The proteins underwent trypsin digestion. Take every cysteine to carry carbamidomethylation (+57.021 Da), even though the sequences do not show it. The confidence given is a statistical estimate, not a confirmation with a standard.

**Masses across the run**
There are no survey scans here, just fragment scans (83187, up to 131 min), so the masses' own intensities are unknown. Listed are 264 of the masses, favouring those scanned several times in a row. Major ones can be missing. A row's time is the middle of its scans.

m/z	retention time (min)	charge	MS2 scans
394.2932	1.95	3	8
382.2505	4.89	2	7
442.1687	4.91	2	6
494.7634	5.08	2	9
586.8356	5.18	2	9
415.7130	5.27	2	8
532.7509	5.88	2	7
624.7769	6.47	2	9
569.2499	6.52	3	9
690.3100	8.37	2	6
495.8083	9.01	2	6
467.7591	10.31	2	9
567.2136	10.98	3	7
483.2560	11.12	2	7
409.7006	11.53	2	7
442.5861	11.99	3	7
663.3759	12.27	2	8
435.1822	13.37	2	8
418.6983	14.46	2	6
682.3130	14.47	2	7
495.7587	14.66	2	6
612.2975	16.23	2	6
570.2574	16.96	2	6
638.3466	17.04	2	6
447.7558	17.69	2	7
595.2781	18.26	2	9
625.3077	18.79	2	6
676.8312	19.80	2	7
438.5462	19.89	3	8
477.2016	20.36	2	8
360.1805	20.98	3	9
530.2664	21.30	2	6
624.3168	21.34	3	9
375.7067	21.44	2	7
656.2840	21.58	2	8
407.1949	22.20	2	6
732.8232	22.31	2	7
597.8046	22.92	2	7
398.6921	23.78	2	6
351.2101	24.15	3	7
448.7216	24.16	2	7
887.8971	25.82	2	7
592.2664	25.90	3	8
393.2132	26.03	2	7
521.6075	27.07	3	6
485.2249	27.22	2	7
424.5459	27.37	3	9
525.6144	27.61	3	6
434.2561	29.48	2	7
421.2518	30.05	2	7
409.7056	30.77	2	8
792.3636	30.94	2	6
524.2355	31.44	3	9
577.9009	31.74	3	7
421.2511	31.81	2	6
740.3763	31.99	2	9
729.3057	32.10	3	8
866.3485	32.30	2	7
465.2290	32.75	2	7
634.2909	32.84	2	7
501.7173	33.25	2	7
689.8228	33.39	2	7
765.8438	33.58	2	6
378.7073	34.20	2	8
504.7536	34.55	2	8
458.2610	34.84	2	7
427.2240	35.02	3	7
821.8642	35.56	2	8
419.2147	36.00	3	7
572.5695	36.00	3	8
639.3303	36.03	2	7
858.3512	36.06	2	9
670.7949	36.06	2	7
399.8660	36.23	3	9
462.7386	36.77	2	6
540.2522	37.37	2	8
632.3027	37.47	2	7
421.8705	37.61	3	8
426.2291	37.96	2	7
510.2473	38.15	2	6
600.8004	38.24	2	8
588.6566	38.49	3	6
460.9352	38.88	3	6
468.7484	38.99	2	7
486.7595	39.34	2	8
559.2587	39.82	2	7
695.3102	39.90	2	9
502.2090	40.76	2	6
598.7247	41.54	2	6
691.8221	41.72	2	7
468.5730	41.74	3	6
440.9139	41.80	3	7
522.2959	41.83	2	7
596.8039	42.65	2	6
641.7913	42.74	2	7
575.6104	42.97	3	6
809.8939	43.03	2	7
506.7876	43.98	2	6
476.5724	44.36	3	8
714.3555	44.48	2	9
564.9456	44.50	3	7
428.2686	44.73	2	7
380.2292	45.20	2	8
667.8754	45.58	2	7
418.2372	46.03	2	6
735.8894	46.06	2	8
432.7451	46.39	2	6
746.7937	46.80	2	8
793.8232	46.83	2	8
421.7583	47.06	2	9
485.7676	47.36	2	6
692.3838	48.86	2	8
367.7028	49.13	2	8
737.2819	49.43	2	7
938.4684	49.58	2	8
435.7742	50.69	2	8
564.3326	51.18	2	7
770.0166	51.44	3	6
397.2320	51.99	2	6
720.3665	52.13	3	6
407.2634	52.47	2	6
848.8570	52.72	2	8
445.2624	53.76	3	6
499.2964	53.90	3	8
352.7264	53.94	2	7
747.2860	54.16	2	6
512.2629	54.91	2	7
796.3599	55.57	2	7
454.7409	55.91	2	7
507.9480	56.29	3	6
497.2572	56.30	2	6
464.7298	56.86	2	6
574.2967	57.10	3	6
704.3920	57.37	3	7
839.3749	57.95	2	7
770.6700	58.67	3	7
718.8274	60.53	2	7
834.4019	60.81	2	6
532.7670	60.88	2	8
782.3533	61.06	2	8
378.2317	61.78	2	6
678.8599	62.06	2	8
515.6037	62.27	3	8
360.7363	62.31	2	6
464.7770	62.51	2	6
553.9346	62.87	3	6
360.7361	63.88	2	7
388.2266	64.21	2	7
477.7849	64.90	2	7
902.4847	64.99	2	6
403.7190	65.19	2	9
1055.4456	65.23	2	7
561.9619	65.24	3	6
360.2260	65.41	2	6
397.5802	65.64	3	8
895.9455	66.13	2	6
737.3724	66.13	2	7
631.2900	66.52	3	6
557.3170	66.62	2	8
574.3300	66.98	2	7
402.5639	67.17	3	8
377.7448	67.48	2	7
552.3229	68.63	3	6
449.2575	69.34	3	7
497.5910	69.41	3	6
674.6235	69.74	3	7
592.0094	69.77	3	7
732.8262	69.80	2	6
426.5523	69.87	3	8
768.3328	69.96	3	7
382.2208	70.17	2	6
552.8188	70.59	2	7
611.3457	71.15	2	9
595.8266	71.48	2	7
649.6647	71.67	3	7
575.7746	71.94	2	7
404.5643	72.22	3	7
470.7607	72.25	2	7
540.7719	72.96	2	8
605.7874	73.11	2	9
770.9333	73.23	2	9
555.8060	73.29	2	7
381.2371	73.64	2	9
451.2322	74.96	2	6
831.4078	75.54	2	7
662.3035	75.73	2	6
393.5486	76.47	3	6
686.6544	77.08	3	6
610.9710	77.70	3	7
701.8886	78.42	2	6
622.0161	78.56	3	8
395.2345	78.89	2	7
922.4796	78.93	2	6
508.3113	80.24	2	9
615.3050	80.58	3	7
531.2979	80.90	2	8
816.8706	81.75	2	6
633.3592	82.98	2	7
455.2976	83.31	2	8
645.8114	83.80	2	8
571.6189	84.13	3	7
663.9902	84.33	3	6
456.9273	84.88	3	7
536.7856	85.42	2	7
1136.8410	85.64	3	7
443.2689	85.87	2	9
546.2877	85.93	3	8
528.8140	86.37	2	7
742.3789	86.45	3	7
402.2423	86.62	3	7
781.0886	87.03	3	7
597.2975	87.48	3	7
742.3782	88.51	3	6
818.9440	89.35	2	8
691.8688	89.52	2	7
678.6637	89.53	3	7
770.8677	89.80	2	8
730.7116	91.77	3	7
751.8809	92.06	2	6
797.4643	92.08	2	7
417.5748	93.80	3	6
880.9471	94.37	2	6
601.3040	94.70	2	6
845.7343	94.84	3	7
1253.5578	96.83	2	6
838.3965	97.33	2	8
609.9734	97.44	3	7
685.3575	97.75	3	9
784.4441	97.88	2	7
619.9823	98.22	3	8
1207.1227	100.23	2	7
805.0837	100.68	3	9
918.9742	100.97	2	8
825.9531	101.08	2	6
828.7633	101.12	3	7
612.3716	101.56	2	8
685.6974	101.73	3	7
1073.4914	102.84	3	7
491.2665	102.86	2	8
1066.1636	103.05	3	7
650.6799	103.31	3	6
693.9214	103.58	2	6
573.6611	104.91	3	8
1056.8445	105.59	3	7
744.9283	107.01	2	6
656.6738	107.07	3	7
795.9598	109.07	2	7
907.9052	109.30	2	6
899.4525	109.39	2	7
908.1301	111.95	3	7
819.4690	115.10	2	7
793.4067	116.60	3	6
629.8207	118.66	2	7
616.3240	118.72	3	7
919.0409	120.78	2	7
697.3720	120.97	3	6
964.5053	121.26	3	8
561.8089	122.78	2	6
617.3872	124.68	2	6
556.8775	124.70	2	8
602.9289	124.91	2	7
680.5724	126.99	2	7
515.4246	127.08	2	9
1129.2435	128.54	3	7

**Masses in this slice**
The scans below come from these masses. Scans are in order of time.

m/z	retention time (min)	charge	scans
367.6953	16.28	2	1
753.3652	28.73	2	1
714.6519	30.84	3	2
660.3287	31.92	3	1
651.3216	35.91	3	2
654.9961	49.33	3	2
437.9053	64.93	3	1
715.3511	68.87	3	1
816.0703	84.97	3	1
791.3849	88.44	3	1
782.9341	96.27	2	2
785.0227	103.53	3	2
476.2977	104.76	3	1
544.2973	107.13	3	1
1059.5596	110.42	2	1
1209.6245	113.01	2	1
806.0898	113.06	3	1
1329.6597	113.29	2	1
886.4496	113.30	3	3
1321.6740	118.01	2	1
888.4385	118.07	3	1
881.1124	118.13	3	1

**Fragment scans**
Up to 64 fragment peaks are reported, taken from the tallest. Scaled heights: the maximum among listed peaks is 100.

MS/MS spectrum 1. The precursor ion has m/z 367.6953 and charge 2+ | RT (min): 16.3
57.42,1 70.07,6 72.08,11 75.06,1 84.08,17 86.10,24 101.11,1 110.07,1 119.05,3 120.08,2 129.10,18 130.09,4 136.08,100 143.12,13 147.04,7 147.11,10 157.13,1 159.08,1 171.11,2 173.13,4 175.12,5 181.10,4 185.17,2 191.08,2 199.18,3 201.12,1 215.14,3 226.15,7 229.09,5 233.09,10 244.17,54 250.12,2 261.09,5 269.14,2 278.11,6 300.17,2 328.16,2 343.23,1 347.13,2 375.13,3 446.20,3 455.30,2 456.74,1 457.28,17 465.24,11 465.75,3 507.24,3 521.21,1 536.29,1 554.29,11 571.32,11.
Assignments:
147.11: y1
244.17: y2
343.23: y3
457.28: y5
571.32: y6
278.11: b2
129.10: y1-H2O
130.09: y1-NH3
226.15: y2-H2O
554.29: y6-NH3
261.09: b2-NH3
375.13: b4-NH3
250.12: a2
229.09: int(NGG)
328.16: int(NGGV)
70.07: imm(P)
72.08: imm(V)
84.08: imm(K-NH3)
101.11: imm(K)
136.08: imm(Y)
Putative IDs:
1. YNGGVPK: very strong

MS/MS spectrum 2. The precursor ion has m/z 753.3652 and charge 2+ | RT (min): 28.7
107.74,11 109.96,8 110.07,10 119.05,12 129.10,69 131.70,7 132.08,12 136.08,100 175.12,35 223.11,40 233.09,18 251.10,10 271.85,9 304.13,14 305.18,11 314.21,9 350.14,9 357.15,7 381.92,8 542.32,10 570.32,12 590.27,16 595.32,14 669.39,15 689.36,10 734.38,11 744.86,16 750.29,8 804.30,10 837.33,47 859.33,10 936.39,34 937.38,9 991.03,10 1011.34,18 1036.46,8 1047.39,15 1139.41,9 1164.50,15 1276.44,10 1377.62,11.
Assignments:
175.12: y1
590.27: y5
750.29: y6
837.33: y7
936.39: y8
1164.50: y10
1377.62: y13
570.32: b6
669.39: b7
Putative IDs:
1. KGGVEVVSCPTCGR: very strong

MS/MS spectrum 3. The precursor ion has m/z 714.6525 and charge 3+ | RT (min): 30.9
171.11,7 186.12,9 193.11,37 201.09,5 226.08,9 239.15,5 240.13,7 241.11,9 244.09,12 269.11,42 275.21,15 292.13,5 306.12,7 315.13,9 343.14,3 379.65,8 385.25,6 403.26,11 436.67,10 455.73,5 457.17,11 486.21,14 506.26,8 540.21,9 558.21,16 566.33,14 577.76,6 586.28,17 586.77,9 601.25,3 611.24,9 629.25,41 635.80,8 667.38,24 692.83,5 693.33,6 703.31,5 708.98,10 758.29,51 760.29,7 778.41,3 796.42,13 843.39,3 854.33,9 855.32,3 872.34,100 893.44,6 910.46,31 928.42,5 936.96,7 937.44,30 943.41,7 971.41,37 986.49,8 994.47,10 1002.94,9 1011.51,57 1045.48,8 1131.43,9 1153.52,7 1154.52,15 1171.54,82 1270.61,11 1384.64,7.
Assignments: none made
Putative IDs: no confident match

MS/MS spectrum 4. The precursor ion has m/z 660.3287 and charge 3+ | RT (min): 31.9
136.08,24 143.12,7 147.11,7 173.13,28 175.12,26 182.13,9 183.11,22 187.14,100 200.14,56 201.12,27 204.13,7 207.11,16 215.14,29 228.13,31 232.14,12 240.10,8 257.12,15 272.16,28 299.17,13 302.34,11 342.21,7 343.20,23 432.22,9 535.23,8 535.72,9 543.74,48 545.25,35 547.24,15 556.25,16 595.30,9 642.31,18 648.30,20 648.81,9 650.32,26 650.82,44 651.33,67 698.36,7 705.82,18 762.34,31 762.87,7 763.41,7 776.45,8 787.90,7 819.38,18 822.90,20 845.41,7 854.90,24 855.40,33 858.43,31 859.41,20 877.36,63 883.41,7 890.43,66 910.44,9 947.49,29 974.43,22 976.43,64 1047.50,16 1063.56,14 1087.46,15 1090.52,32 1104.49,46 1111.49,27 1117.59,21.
Assignments:
175.12: y1
859.41: y7
974.43: y8
1111.49: y9
556.25: y9++
648.30: y11++
705.82: y12++
819.38: y14++
854.90: y15++
890.43: y16++
200.14: b2
342.21: b4
910.44: y8-CH4SO
547.24: y9-H2O++
822.90: y15-CH4SO++
182.13: b2-H2O
183.11: b2-NH3
858.43: b16-H2O++
257.12: int(AAN)
855.40: y15++ M+1
Putative IDs:
1. AKAANLDAIHDTVHEM(+15.99)AR: very strong
Likely interfering peptide: TIQVDNTDAEGR, charge 2, m/z 659.81; its peaks: b2 215.14, y2 232.14, b3 343.20, y4 432.22, y7 762.34, y8 877.36, y9 976.43, y10 1104.49

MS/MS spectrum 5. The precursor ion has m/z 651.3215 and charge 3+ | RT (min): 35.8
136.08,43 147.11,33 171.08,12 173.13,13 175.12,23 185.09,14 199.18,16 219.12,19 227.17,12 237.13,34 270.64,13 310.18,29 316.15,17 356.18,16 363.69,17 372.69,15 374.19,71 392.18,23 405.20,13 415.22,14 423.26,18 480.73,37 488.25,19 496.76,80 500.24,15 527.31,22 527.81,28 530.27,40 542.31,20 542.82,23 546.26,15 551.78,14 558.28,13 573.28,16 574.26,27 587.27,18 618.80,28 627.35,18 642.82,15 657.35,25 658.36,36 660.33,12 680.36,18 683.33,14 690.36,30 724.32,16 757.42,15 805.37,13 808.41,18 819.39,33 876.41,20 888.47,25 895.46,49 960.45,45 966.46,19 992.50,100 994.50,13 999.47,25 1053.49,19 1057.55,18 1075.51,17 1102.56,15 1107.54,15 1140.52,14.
Assignments:
147.11: y1
310.18: y2
423.26: y3
680.36: y5
808.41: y6
895.46: y7
992.50: y8
496.76: y8++
1107.54: y9
237.13: b2
374.19: b3
558.28: b5
657.35: b6
372.69: b7++
960.45: b9
480.73: b9++
356.18: b3-H2O
270.64: b5-H2O++
363.69: b7-H2O++
185.09: int(PS)
587.27: int(PSVSTD)
683.33: int(PSQQEL)
136.08: imm(Y)
Putative IDs:
1. VHHPSVSTDPSQQELYK: very strong

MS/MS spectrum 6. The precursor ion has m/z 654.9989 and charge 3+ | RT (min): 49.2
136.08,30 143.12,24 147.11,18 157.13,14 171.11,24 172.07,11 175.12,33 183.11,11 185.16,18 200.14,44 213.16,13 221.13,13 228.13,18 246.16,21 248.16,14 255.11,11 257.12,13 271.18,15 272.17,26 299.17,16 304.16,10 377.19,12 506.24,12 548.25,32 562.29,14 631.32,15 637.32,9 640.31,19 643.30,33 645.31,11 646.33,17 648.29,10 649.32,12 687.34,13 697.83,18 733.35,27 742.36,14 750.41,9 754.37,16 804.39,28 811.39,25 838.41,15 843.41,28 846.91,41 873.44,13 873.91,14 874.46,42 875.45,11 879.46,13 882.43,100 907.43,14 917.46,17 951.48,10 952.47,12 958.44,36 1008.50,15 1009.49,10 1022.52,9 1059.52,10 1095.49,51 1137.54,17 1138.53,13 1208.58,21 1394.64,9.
Relative to scan 4, this peptide measures about 15.99 Da lighter. Shared peaks include that scan's b2 and y1. Shifted by that mass, divided by the ion's charge: scan 4's y7 to 843.41, y8 to 958.44, y9 to 1095.49, y9++ to 548.25, y11++ to 640.31.
Assignments:
175.12: y1
246.16: y2
377.19: y3
506.24: y4
643.30: y5
742.36: y6
843.41: y7
958.44: y8
1095.49: y9
548.25: y9++
1208.58: y10
640.31: y11++
1394.64: y12
697.83: y12++
754.37: y13++
811.39: y14++
846.91: y15++
882.43: y16++
631.32: y17+++
200.14: b2
271.18: b3
873.91: y16-NH3++
183.11: b2-NH3
649.32: parent-NH3+++
228.13: int(NL)
257.12: int(AAN)
299.17: int(ANL)
Putative IDs:
1. AKAANLDAIHDTVHEMAR: very strong

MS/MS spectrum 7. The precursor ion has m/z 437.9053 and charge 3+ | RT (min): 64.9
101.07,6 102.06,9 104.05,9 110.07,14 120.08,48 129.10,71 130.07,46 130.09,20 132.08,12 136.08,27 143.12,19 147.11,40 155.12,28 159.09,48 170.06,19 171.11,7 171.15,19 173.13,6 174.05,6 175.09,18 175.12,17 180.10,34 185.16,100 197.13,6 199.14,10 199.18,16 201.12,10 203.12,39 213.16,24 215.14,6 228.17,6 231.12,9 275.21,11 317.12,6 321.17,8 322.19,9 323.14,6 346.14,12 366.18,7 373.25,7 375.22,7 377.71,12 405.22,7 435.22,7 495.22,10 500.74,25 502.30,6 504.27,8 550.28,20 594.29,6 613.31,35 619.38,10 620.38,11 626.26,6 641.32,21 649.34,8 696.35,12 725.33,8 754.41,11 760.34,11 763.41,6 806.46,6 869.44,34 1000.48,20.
Assignments:
147.11: y1
375.22: y3
504.27: y4
641.32: y5
321.17: y5++
754.41: y6
377.71: y6++
869.44: y7
435.22: y7++
1000.48: y8
500.74: y8++
550.28: y9++
213.16: b2
129.10: y1-H2O
130.09: y1-NH3
185.16: a2
346.14: int(VMD)
366.18: int(DIH)
102.06: imm(E)
104.05: imm(M)
110.07: imm(H)
Putative IDs:
1. LVVMDIHEVEK: very strong

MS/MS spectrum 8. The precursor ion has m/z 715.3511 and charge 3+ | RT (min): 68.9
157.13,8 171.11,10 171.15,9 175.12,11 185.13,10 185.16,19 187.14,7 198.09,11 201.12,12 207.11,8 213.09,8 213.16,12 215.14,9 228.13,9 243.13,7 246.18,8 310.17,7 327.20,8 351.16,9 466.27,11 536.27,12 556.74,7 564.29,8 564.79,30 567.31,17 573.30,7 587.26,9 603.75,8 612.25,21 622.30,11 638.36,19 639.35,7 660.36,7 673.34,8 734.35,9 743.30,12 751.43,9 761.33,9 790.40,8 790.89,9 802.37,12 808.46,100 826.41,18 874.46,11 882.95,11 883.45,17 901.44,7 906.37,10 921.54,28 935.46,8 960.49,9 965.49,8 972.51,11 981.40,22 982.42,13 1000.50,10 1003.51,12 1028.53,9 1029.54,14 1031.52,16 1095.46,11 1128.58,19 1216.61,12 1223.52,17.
Assignments:
246.18: y2
466.27: y4
567.31: y5
638.36: y6
751.43: y7
808.46: y8
921.54: y9
587.26: b6
761.33: b8
981.40: b10
1095.46: b11
1223.52: b12
612.25: b12++
743.30: b8-H2O
906.37: b9-H2O
603.75: b12-NH3++
Putative IDs:
1. SAAHGYSSYGNQIGLATGYVK: very strong

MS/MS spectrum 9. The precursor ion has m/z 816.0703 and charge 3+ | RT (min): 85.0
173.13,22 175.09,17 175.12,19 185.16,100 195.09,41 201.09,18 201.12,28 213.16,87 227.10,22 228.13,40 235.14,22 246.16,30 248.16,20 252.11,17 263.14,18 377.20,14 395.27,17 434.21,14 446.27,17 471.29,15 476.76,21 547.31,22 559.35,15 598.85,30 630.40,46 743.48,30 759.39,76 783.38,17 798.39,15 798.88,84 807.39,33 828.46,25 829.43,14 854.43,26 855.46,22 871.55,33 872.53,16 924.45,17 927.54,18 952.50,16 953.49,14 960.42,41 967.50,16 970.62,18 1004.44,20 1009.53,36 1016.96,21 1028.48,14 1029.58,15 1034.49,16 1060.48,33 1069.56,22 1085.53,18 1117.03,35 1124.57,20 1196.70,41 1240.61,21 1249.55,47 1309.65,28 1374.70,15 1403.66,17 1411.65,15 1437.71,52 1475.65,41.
Assignments:
248.16: y2
377.20: y3
547.31: y5
759.39: y7
1475.65: y13
960.42: y17++
1016.96: y18++
1060.48: y19++
1117.03: y20++
213.16: b2
1028.48: y19-CH4SO++
395.27: b4-H2O
476.76: b9-H2O++
185.16: a2
Putative IDs:
1. LVLSLGYSHPVEM(+15.99)EDPDGIETK picked at isotope +1: strong

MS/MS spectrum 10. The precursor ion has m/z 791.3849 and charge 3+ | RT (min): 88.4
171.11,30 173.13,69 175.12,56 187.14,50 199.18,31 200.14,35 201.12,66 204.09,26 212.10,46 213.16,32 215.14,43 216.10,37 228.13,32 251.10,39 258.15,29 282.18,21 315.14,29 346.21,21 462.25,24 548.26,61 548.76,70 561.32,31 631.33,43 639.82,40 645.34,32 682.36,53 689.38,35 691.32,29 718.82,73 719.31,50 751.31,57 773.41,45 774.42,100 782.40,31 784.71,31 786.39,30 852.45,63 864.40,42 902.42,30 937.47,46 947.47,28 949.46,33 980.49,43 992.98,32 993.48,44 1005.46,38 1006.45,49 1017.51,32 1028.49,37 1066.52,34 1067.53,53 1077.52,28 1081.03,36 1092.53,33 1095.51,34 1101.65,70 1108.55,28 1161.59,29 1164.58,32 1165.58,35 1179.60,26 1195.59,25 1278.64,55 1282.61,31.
Assignments:
346.21: y4
631.33: y7
1161.59: y12
949.46: y18++
992.98: y19++
1028.49: y20++
1092.53: y22++
315.14: b3
200.14: y2-H2O
201.12: y2-NH3
784.71: parent-H2O+++
993.48: y19++ M+1
Putative IDs:
1. WGAASSYNLCVDSSKLGIDGAAK picked at isotope +2: strong

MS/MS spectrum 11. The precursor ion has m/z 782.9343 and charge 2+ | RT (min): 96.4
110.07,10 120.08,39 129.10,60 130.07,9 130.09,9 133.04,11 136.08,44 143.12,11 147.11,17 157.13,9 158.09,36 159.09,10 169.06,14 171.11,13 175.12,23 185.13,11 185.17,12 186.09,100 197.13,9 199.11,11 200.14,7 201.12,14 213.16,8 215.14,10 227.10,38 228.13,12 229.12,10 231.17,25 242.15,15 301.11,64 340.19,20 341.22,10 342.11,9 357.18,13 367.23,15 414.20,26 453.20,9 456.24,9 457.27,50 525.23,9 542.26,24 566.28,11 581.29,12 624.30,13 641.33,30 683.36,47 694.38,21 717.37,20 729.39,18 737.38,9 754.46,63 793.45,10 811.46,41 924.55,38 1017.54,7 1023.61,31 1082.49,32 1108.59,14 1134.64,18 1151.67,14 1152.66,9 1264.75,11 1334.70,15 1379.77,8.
Assignments:
231.17: y2
457.27: y4
683.36: y6
811.46: y7
924.55: y8
1023.61: y9
1151.67: y10
1264.75: y11
1379.77: y12
186.09: b2
301.11: b3
414.20: b4
542.26: b5
641.33: b6
1108.59: b10
1334.70: b12
213.16: y2-H2O
793.45: y7-H2O
1134.64: y10-NH3
169.06: b2-NH3
525.23: b5-NH3
624.30: b6-NH3
737.38: b7-NH3
158.09: a2
199.11: int(PE-CO)
200.14: int(QV-CO)
227.10: int(PE)
228.13: int(QV)
242.15: int(LQ)
340.19: int(PEL)
357.18: int(DLQ)
453.20: int(PEPE)
456.24: int(DLQV)
Putative IDs:
1. NADLQVLKPEPELV: very strong

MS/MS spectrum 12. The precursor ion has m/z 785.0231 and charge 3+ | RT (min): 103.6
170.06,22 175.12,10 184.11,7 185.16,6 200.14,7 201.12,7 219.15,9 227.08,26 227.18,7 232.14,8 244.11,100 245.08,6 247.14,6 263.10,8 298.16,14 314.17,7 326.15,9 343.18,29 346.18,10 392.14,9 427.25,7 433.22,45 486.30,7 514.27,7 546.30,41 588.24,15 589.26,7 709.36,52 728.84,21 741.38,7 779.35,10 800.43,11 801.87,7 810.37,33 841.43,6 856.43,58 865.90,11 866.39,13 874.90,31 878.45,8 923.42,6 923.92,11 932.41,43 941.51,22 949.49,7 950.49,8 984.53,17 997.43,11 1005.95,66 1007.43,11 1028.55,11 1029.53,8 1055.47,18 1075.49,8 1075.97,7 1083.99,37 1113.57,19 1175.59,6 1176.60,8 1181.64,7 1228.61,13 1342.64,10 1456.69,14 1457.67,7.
Assignments:
175.12: y1
232.14: y2
346.18: y3
433.22: y4
546.30: y5
709.36: y6
856.43: y7
984.53: y8
1113.57: y9
1342.64: y11
1456.69: y12
728.84: y12++
810.37: y13++
874.90: y14++
932.41: y15++
1005.95: y16++
1055.47: y17++
1083.99: y18++
244.11: b2
343.18: b3
801.87: y13-NH3++
865.90: y14-H2O++
866.39: y14-NH3++
997.43: y16-NH3++
1075.49: y18-NH3++
779.35: parent-NH3+++
201.12: int(LS)
219.15: int(VF-CO)
245.08: int(DE)
247.14: int(VF)
263.10: int(FD)
392.14: int(FDE)
Putative IDs:
1. WGVFDEYNNDEKFYLSNGR: very strong

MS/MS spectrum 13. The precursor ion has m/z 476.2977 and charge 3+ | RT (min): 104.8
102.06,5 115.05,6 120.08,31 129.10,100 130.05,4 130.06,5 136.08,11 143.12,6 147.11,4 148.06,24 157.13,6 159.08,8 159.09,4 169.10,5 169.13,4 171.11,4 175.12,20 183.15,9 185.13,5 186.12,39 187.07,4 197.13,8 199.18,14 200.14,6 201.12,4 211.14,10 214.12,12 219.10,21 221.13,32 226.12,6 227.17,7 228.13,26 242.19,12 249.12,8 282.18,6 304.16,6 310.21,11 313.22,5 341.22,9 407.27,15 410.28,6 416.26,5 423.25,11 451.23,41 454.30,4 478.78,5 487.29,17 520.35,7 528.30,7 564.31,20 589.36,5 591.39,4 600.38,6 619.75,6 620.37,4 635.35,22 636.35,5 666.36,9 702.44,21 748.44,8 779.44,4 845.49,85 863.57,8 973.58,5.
Assignments:
175.12: y1
304.16: y2
451.23: y3
226.12: y3++
564.31: y4
635.35: y5
748.44: y6
845.49: y7
423.25: y7++
973.58: y8
487.29: y8++
600.38: y10++
115.05: b2
228.13: b3
341.22: b4
454.30: b5
863.57: b9
478.78: y8-NH3++
200.14: a3
313.22: a4
143.12: int(GI-CO)
157.13: int(LA-CO)
171.11: int(GI)
183.15: int(PL-CO)
185.13: int(LA)
199.18: int(IL-CO)
211.14: int(PL)
227.17: int(IL)
242.19: int(LK)
282.18: int(PLA)
410.28: int(KPLA)
102.06: imm(E)
120.08: imm(F)
Putative IDs:
1. GGILLKPLAIFER: very strong

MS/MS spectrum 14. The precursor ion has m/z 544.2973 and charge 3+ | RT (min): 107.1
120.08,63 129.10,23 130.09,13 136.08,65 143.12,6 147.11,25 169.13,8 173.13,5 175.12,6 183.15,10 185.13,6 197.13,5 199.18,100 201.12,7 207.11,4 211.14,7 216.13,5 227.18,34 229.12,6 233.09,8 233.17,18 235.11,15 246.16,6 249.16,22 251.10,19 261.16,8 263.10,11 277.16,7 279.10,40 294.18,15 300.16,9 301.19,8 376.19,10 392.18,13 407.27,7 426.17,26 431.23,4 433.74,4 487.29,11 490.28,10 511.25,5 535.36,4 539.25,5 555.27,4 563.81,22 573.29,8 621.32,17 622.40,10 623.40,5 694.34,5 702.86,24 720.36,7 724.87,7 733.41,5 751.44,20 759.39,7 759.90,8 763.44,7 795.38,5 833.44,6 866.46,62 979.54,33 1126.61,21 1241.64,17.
Assignments:
147.11: y1
294.18: y2
407.27: y3
535.36: y4
751.44: y6
866.46: y7
433.74: y7++
979.54: y8
490.28: y8++
1126.61: y9
563.81: y9++
1241.64: y10
621.32: y10++
702.86: y11++
759.39: y12++
227.18: b2
129.10: y1-H2O
130.09: y1-NH3
277.16: y2-NH3
694.34: y11-NH3++
199.18: a2
201.12: int(LD-CO)
216.13: int(SK)
229.12: int(LD)
233.17: int(FL-CO)
235.11: int(DF-CO)
251.10: int(YD-CO)
261.16: int(FL)
263.10: int(DF)
279.10: int(YD)
376.19: int(DFL)
392.18: int(LYD)
426.17: int(YDF)
539.25: int(LYDF)
120.08: imm(F)
136.08: imm(Y)
Putative IDs:
1. ILYDFLDQ(+0.98)SKLFK: very strong

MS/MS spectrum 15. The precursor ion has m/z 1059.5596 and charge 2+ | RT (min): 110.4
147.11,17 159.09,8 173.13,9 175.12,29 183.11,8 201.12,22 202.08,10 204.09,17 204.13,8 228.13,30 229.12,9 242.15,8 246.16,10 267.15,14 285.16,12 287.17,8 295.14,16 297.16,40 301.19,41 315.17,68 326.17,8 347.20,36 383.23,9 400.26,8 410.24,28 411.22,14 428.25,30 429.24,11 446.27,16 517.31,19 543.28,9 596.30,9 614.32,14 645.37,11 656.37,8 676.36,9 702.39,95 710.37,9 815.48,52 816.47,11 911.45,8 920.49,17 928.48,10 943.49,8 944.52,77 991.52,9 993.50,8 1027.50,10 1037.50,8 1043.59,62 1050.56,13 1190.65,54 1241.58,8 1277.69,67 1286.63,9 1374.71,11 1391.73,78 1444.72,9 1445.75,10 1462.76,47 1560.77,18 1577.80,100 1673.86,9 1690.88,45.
Assignments:
175.12: y1
246.16: y2
347.20: y3
446.27: y4
517.31: y5
645.37: y6
702.39: y7
815.48: y8
944.52: y9
1043.59: y10
1190.65: y11
1277.69: y12
1391.73: y13
1462.76: y14
1577.80: y15
1690.88: y16
228.13: b2
315.17: b3
428.25: b4
656.37: b6
928.48: b9
429.24: y4-NH3
1374.71: y13-NH3
1445.75: y14-NH3
1560.77: y15-NH3
1673.86: y16-NH3
297.16: b3-H2O
410.24: b4-H2O
411.22: b4-NH3
710.37: b7-NH3
911.45: b9-NH3
1286.63: b12-NH3
287.17: a3
400.26: a4
1050.56: parent-H2O++
173.13: int(SL-CO)
183.11: int(SL-H2O)
201.12: int(SL)
202.08: int(NS)
229.12: int(LD)
Putative IDs:
1. INSLLDANSFVEIGQAVTAR: very strong

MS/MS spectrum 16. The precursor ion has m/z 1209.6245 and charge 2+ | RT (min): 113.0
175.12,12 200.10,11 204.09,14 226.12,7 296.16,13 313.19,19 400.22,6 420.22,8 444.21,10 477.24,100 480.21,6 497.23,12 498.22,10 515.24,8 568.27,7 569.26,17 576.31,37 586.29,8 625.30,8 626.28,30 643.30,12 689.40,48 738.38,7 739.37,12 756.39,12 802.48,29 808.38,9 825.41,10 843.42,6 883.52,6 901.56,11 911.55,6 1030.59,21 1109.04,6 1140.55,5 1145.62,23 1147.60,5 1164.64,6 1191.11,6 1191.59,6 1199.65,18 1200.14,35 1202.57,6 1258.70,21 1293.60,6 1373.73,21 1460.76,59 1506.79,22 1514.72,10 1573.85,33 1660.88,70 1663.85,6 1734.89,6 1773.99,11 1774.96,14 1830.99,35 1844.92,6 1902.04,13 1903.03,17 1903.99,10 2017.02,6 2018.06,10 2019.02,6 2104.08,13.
Assignments:
175.12: y1
420.22: y4
477.24: y5
576.31: y6
689.40: y7
802.48: y8
901.56: y9
1030.59: y10
1145.62: y11
1258.70: y12
1373.73: y13
1460.76: y14
1573.85: y15
1660.88: y16
1830.99: y18
2104.08: y21
200.10: b2
313.19: b3
400.22: b4
515.24: b5
586.29: b6
643.30: b7
756.39: b8
843.42: b9
296.16: b3-NH3
497.23: b5-H2O
498.22: b5-NH3
568.27: b6-H2O
569.26: b6-NH3
625.30: b7-H2O
626.28: b7-NH3
738.38: b8-H2O
739.37: b8-NH3
825.41: b9-H2O
1140.55: b12-H2O
Putative IDs:
1. QALSDAGLSLSDIDEVILVGGSTR picked at isotope +2: strong

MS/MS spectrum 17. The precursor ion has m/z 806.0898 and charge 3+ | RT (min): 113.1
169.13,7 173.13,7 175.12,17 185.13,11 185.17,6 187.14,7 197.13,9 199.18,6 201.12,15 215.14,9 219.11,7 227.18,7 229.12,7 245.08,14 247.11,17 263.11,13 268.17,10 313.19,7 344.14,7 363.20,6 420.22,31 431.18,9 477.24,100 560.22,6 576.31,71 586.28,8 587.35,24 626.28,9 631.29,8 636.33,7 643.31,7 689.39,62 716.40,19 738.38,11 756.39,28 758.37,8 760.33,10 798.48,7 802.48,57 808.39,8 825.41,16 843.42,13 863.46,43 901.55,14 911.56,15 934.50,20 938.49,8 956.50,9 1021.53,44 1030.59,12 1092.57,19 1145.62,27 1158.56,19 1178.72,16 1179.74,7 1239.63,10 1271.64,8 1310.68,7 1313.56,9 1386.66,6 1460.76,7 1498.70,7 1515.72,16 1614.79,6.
Assignments:
175.12: y1
363.20: y3
420.22: y4
477.24: y5
576.31: y6
689.39: y7
802.48: y8
901.55: y9
1030.59: y10
1145.62: y11
1460.76: y14
313.19: b3
586.28: b6
643.31: b7
756.39: b8
843.42: b9
956.50: b10
1158.56: b12
1271.64: b13
1386.66: b14
1515.72: b15
1614.79: b16
626.28: b7-NH3
738.38: b8-H2O
825.41: b9-H2O
938.49: b10-H2O
1498.70: b15-NH3
173.13: int(LS-CO)
185.13: int(AL)
199.18: int(IL-CO)
201.12: int(LS)
227.18: int(IL)
229.12: int(DI)
245.08: int(DE)
344.14: int(DID)
431.18: int(SDID)
Putative IDs:
1. QALSDAGLSLSDIDEVILVGGSTR: very strong
Likely interfering peptide: IKITNIDIPVAFASAFEGEIIR, charge 3, m/z 806.45; its peaks: y5 587.35, y6 716.40, y7 863.46, b8 911.56, y8 934.50, y9 1021.53, y10 1092.57, b11 1178.72, y11 1239.63

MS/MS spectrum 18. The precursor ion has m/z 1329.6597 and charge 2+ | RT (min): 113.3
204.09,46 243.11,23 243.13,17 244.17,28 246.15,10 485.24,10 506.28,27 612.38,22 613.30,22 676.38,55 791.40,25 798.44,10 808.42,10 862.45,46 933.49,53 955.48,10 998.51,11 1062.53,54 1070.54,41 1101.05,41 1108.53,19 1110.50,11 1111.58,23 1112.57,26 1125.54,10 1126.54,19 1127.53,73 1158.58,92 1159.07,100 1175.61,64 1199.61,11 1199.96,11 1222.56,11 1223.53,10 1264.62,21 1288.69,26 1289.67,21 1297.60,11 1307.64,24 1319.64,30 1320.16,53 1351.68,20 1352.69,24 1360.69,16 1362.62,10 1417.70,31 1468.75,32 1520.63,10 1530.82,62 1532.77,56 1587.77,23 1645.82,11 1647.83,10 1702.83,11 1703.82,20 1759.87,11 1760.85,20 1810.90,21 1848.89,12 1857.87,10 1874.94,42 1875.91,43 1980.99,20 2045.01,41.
Assignments:
246.15: y2
506.28: y4
676.38: y6
791.40: y7
862.45: y8
933.49: y9
1062.53: y10
1175.61: y11
1288.69: y12
1532.77: y14
1645.82: y15
1759.87: y16
1874.94: y17
2045.01: y19
243.13: b2
485.24: b4
613.30: b5
1125.54: b10
612.38: y6-CH4SO
1158.58: y11-NH3
1857.87: y17-NH3
1108.53: b10-NH3
1222.56: b11-H2O
1223.53: b11-NH3
1848.89: b17-H2O
1320.16: parent-H2O++
243.11: int(NQ)
Putative IDs:
1. IENQQGIDNIDEIIEAADGIM(+15.99)IAR picked at isotope +1: very strong

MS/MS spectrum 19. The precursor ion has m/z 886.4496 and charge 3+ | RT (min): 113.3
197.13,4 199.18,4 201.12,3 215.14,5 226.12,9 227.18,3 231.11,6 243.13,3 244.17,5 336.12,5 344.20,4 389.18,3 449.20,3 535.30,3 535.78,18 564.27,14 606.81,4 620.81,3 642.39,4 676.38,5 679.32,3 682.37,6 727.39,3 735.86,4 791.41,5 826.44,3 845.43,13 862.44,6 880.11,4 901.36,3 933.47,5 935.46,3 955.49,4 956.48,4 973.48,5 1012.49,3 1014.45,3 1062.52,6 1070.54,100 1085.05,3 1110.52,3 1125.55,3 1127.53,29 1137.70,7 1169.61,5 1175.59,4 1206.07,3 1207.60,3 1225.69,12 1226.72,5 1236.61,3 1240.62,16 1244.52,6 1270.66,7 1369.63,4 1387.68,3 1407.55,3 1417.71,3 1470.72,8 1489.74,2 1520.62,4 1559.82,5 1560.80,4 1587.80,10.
Assignments:
676.38: y6
791.41: y7
862.44: y8
933.47: y9
1062.52: y10
1175.59: y11
1417.71: y13
243.13: b2
1125.55: b10
1369.63: b12
845.43: y8-NH3
1270.66: y12-H2O
215.14: a2
Putative IDs:
1. IENQQGIDNIDEIIEAADGIM(+15.99)IAR: strong

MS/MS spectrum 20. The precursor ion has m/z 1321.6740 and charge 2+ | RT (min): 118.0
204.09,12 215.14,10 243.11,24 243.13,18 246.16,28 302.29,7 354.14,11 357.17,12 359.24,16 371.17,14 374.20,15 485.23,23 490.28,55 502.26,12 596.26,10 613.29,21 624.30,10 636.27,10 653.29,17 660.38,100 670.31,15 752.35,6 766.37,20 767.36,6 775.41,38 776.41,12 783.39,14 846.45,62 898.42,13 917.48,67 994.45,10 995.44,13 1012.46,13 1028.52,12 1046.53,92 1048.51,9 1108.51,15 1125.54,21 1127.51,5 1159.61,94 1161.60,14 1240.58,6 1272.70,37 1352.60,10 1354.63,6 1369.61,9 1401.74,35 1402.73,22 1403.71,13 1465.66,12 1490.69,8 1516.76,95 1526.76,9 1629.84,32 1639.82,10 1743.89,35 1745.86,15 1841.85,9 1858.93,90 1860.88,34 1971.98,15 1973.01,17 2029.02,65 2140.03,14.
Assignments:
246.16: y2
359.24: y3
490.28: y4
660.38: y6
775.41: y7
846.45: y8
917.48: y9
1046.53: y10
1159.61: y11
1272.70: y12
1401.74: y13
1516.76: y14
1629.84: y15
1743.89: y16
1858.93: y17
1971.98: y18
2029.02: y19
243.13: b2
357.17: b3
485.23: b4
613.29: b5
670.31: b6
783.39: b7
898.42: b8
1012.46: b9
1125.54: b10
1240.58: b11
1369.61: b12
1028.52: y10-H2O
2140.03: y20-NH3
596.26: b5-NH3
653.29: b6-NH3
766.37: b7-NH3
994.45: b9-H2O
995.44: b9-NH3
1108.51: b10-NH3
1352.60: b12-NH3
1465.66: b13-NH3
215.14: a2
243.11: int(NQ)
371.17: int(NQQ)
Putative IDs:
1. IENQQGIDNIDEIIEAADGIMIAR picked at isotope +1: strong

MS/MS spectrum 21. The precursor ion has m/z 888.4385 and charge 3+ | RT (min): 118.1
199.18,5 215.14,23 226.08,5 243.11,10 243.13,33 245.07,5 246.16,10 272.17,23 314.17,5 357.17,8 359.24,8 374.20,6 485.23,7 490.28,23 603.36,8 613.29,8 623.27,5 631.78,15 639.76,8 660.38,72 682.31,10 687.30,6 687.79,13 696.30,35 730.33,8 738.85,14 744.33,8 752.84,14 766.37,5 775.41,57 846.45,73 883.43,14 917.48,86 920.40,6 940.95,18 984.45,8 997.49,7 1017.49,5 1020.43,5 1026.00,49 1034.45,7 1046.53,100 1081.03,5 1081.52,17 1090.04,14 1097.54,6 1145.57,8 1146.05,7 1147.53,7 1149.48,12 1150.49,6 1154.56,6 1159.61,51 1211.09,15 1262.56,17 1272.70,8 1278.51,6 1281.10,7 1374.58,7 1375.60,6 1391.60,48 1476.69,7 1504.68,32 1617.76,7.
Assignments: none made
Putative IDs: not identified

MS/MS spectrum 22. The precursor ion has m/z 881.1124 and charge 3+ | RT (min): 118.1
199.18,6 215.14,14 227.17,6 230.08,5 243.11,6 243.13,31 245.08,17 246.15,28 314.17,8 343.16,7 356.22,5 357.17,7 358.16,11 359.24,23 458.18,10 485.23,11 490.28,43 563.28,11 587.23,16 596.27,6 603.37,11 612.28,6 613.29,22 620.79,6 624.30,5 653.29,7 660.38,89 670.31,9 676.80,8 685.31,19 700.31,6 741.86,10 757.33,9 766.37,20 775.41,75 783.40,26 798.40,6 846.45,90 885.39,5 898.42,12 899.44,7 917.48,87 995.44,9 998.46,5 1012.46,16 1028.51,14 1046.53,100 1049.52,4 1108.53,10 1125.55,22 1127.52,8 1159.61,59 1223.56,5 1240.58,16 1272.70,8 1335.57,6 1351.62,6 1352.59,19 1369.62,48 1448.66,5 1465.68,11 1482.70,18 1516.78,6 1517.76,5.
Against scan 19, the neutral mass is about 16.01 Da lighter. The peaks in common include that scan's b2, b10 and b12. Moved by the same mass: scan 19's y6 to 660.38, y7 to 775.41, y8 to 846.45, y9 to 917.48, y10 to 1046.53.
Assignments:
246.15: y2
359.24: y3
490.28: y4
603.37: y5
660.38: y6
775.41: y7
846.45: y8
917.48: y9
1046.53: y10
1159.61: y11
1272.70: y12
243.13: b2
357.17: b3
485.23: b4
613.29: b5
670.31: b6
783.40: b7
898.42: b8
1012.46: b9
1125.55: b10
1240.58: b11
1369.62: b12
1482.70: b13
1028.51: y10-H2O
596.27: b5-NH3
653.29: b6-NH3
766.37: b7-NH3
995.44: b9-NH3
1108.53: b10-NH3
1223.56: b11-NH3
1352.59: b12-NH3
1465.68: b13-NH3
215.14: a2
199.18: int(II-CO)
227.17: int(II)
230.08: int(DN)
243.11: int(NQ)
245.08: int(DE)
314.17: int(IEA)
343.16: int(IDN)
356.22: int(EII)
358.16: int(IDE)
458.18: int(DNID)
Putative IDs:
1. IENQQGIDNIDEIIEAADGIMIAR: very strong

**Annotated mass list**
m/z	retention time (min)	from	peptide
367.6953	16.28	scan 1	YNGGVPK
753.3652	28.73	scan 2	KGGVEVVSCPTCGR
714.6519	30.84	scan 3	unknown
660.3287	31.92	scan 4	AKAANLDAIHDTVHEM(+15.99)AR
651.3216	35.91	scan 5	VHHPSVSTDPSQQELYK
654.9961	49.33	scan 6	AKAANLDAIHDTVHEMAR
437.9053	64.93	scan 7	LVVMDIHEVEK
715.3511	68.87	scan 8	SAAHGYSSYGNQIGLATGYVK
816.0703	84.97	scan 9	LVLSLGYSHPVEM(+15.99)EDPDGIETK picked at isotope +1
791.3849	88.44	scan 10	WGAASSYNLCVDSSKLGIDGAAK picked at isotope +2
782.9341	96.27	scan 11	NADLQVLKPEPELV
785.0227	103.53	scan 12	WGVFDEYNNDEKFYLSNGR
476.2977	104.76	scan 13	GGILLKPLAIFER
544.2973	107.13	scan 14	ILYDFLDQ(+0.98)SKLFK
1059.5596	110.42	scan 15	INSLLDANSFVEIGQAVTAR
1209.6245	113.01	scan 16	QALSDAGLSLSDIDEVILVGGSTR picked at isotope +2
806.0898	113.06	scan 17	QALSDAGLSLSDIDEVILVGGSTR
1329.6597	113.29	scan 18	IENQQGIDNIDEIIEAADGIM(+15.99)IAR picked at isotope +1
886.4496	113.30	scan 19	IENQQGIDNIDEIIEAADGIM(+15.99)IAR
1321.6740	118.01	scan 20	IENQQGIDNIDEIIEAADGIMIAR picked at isotope +1
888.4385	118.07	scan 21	unknown
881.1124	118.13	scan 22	IENQQGIDNIDEIIEAADGIMIAR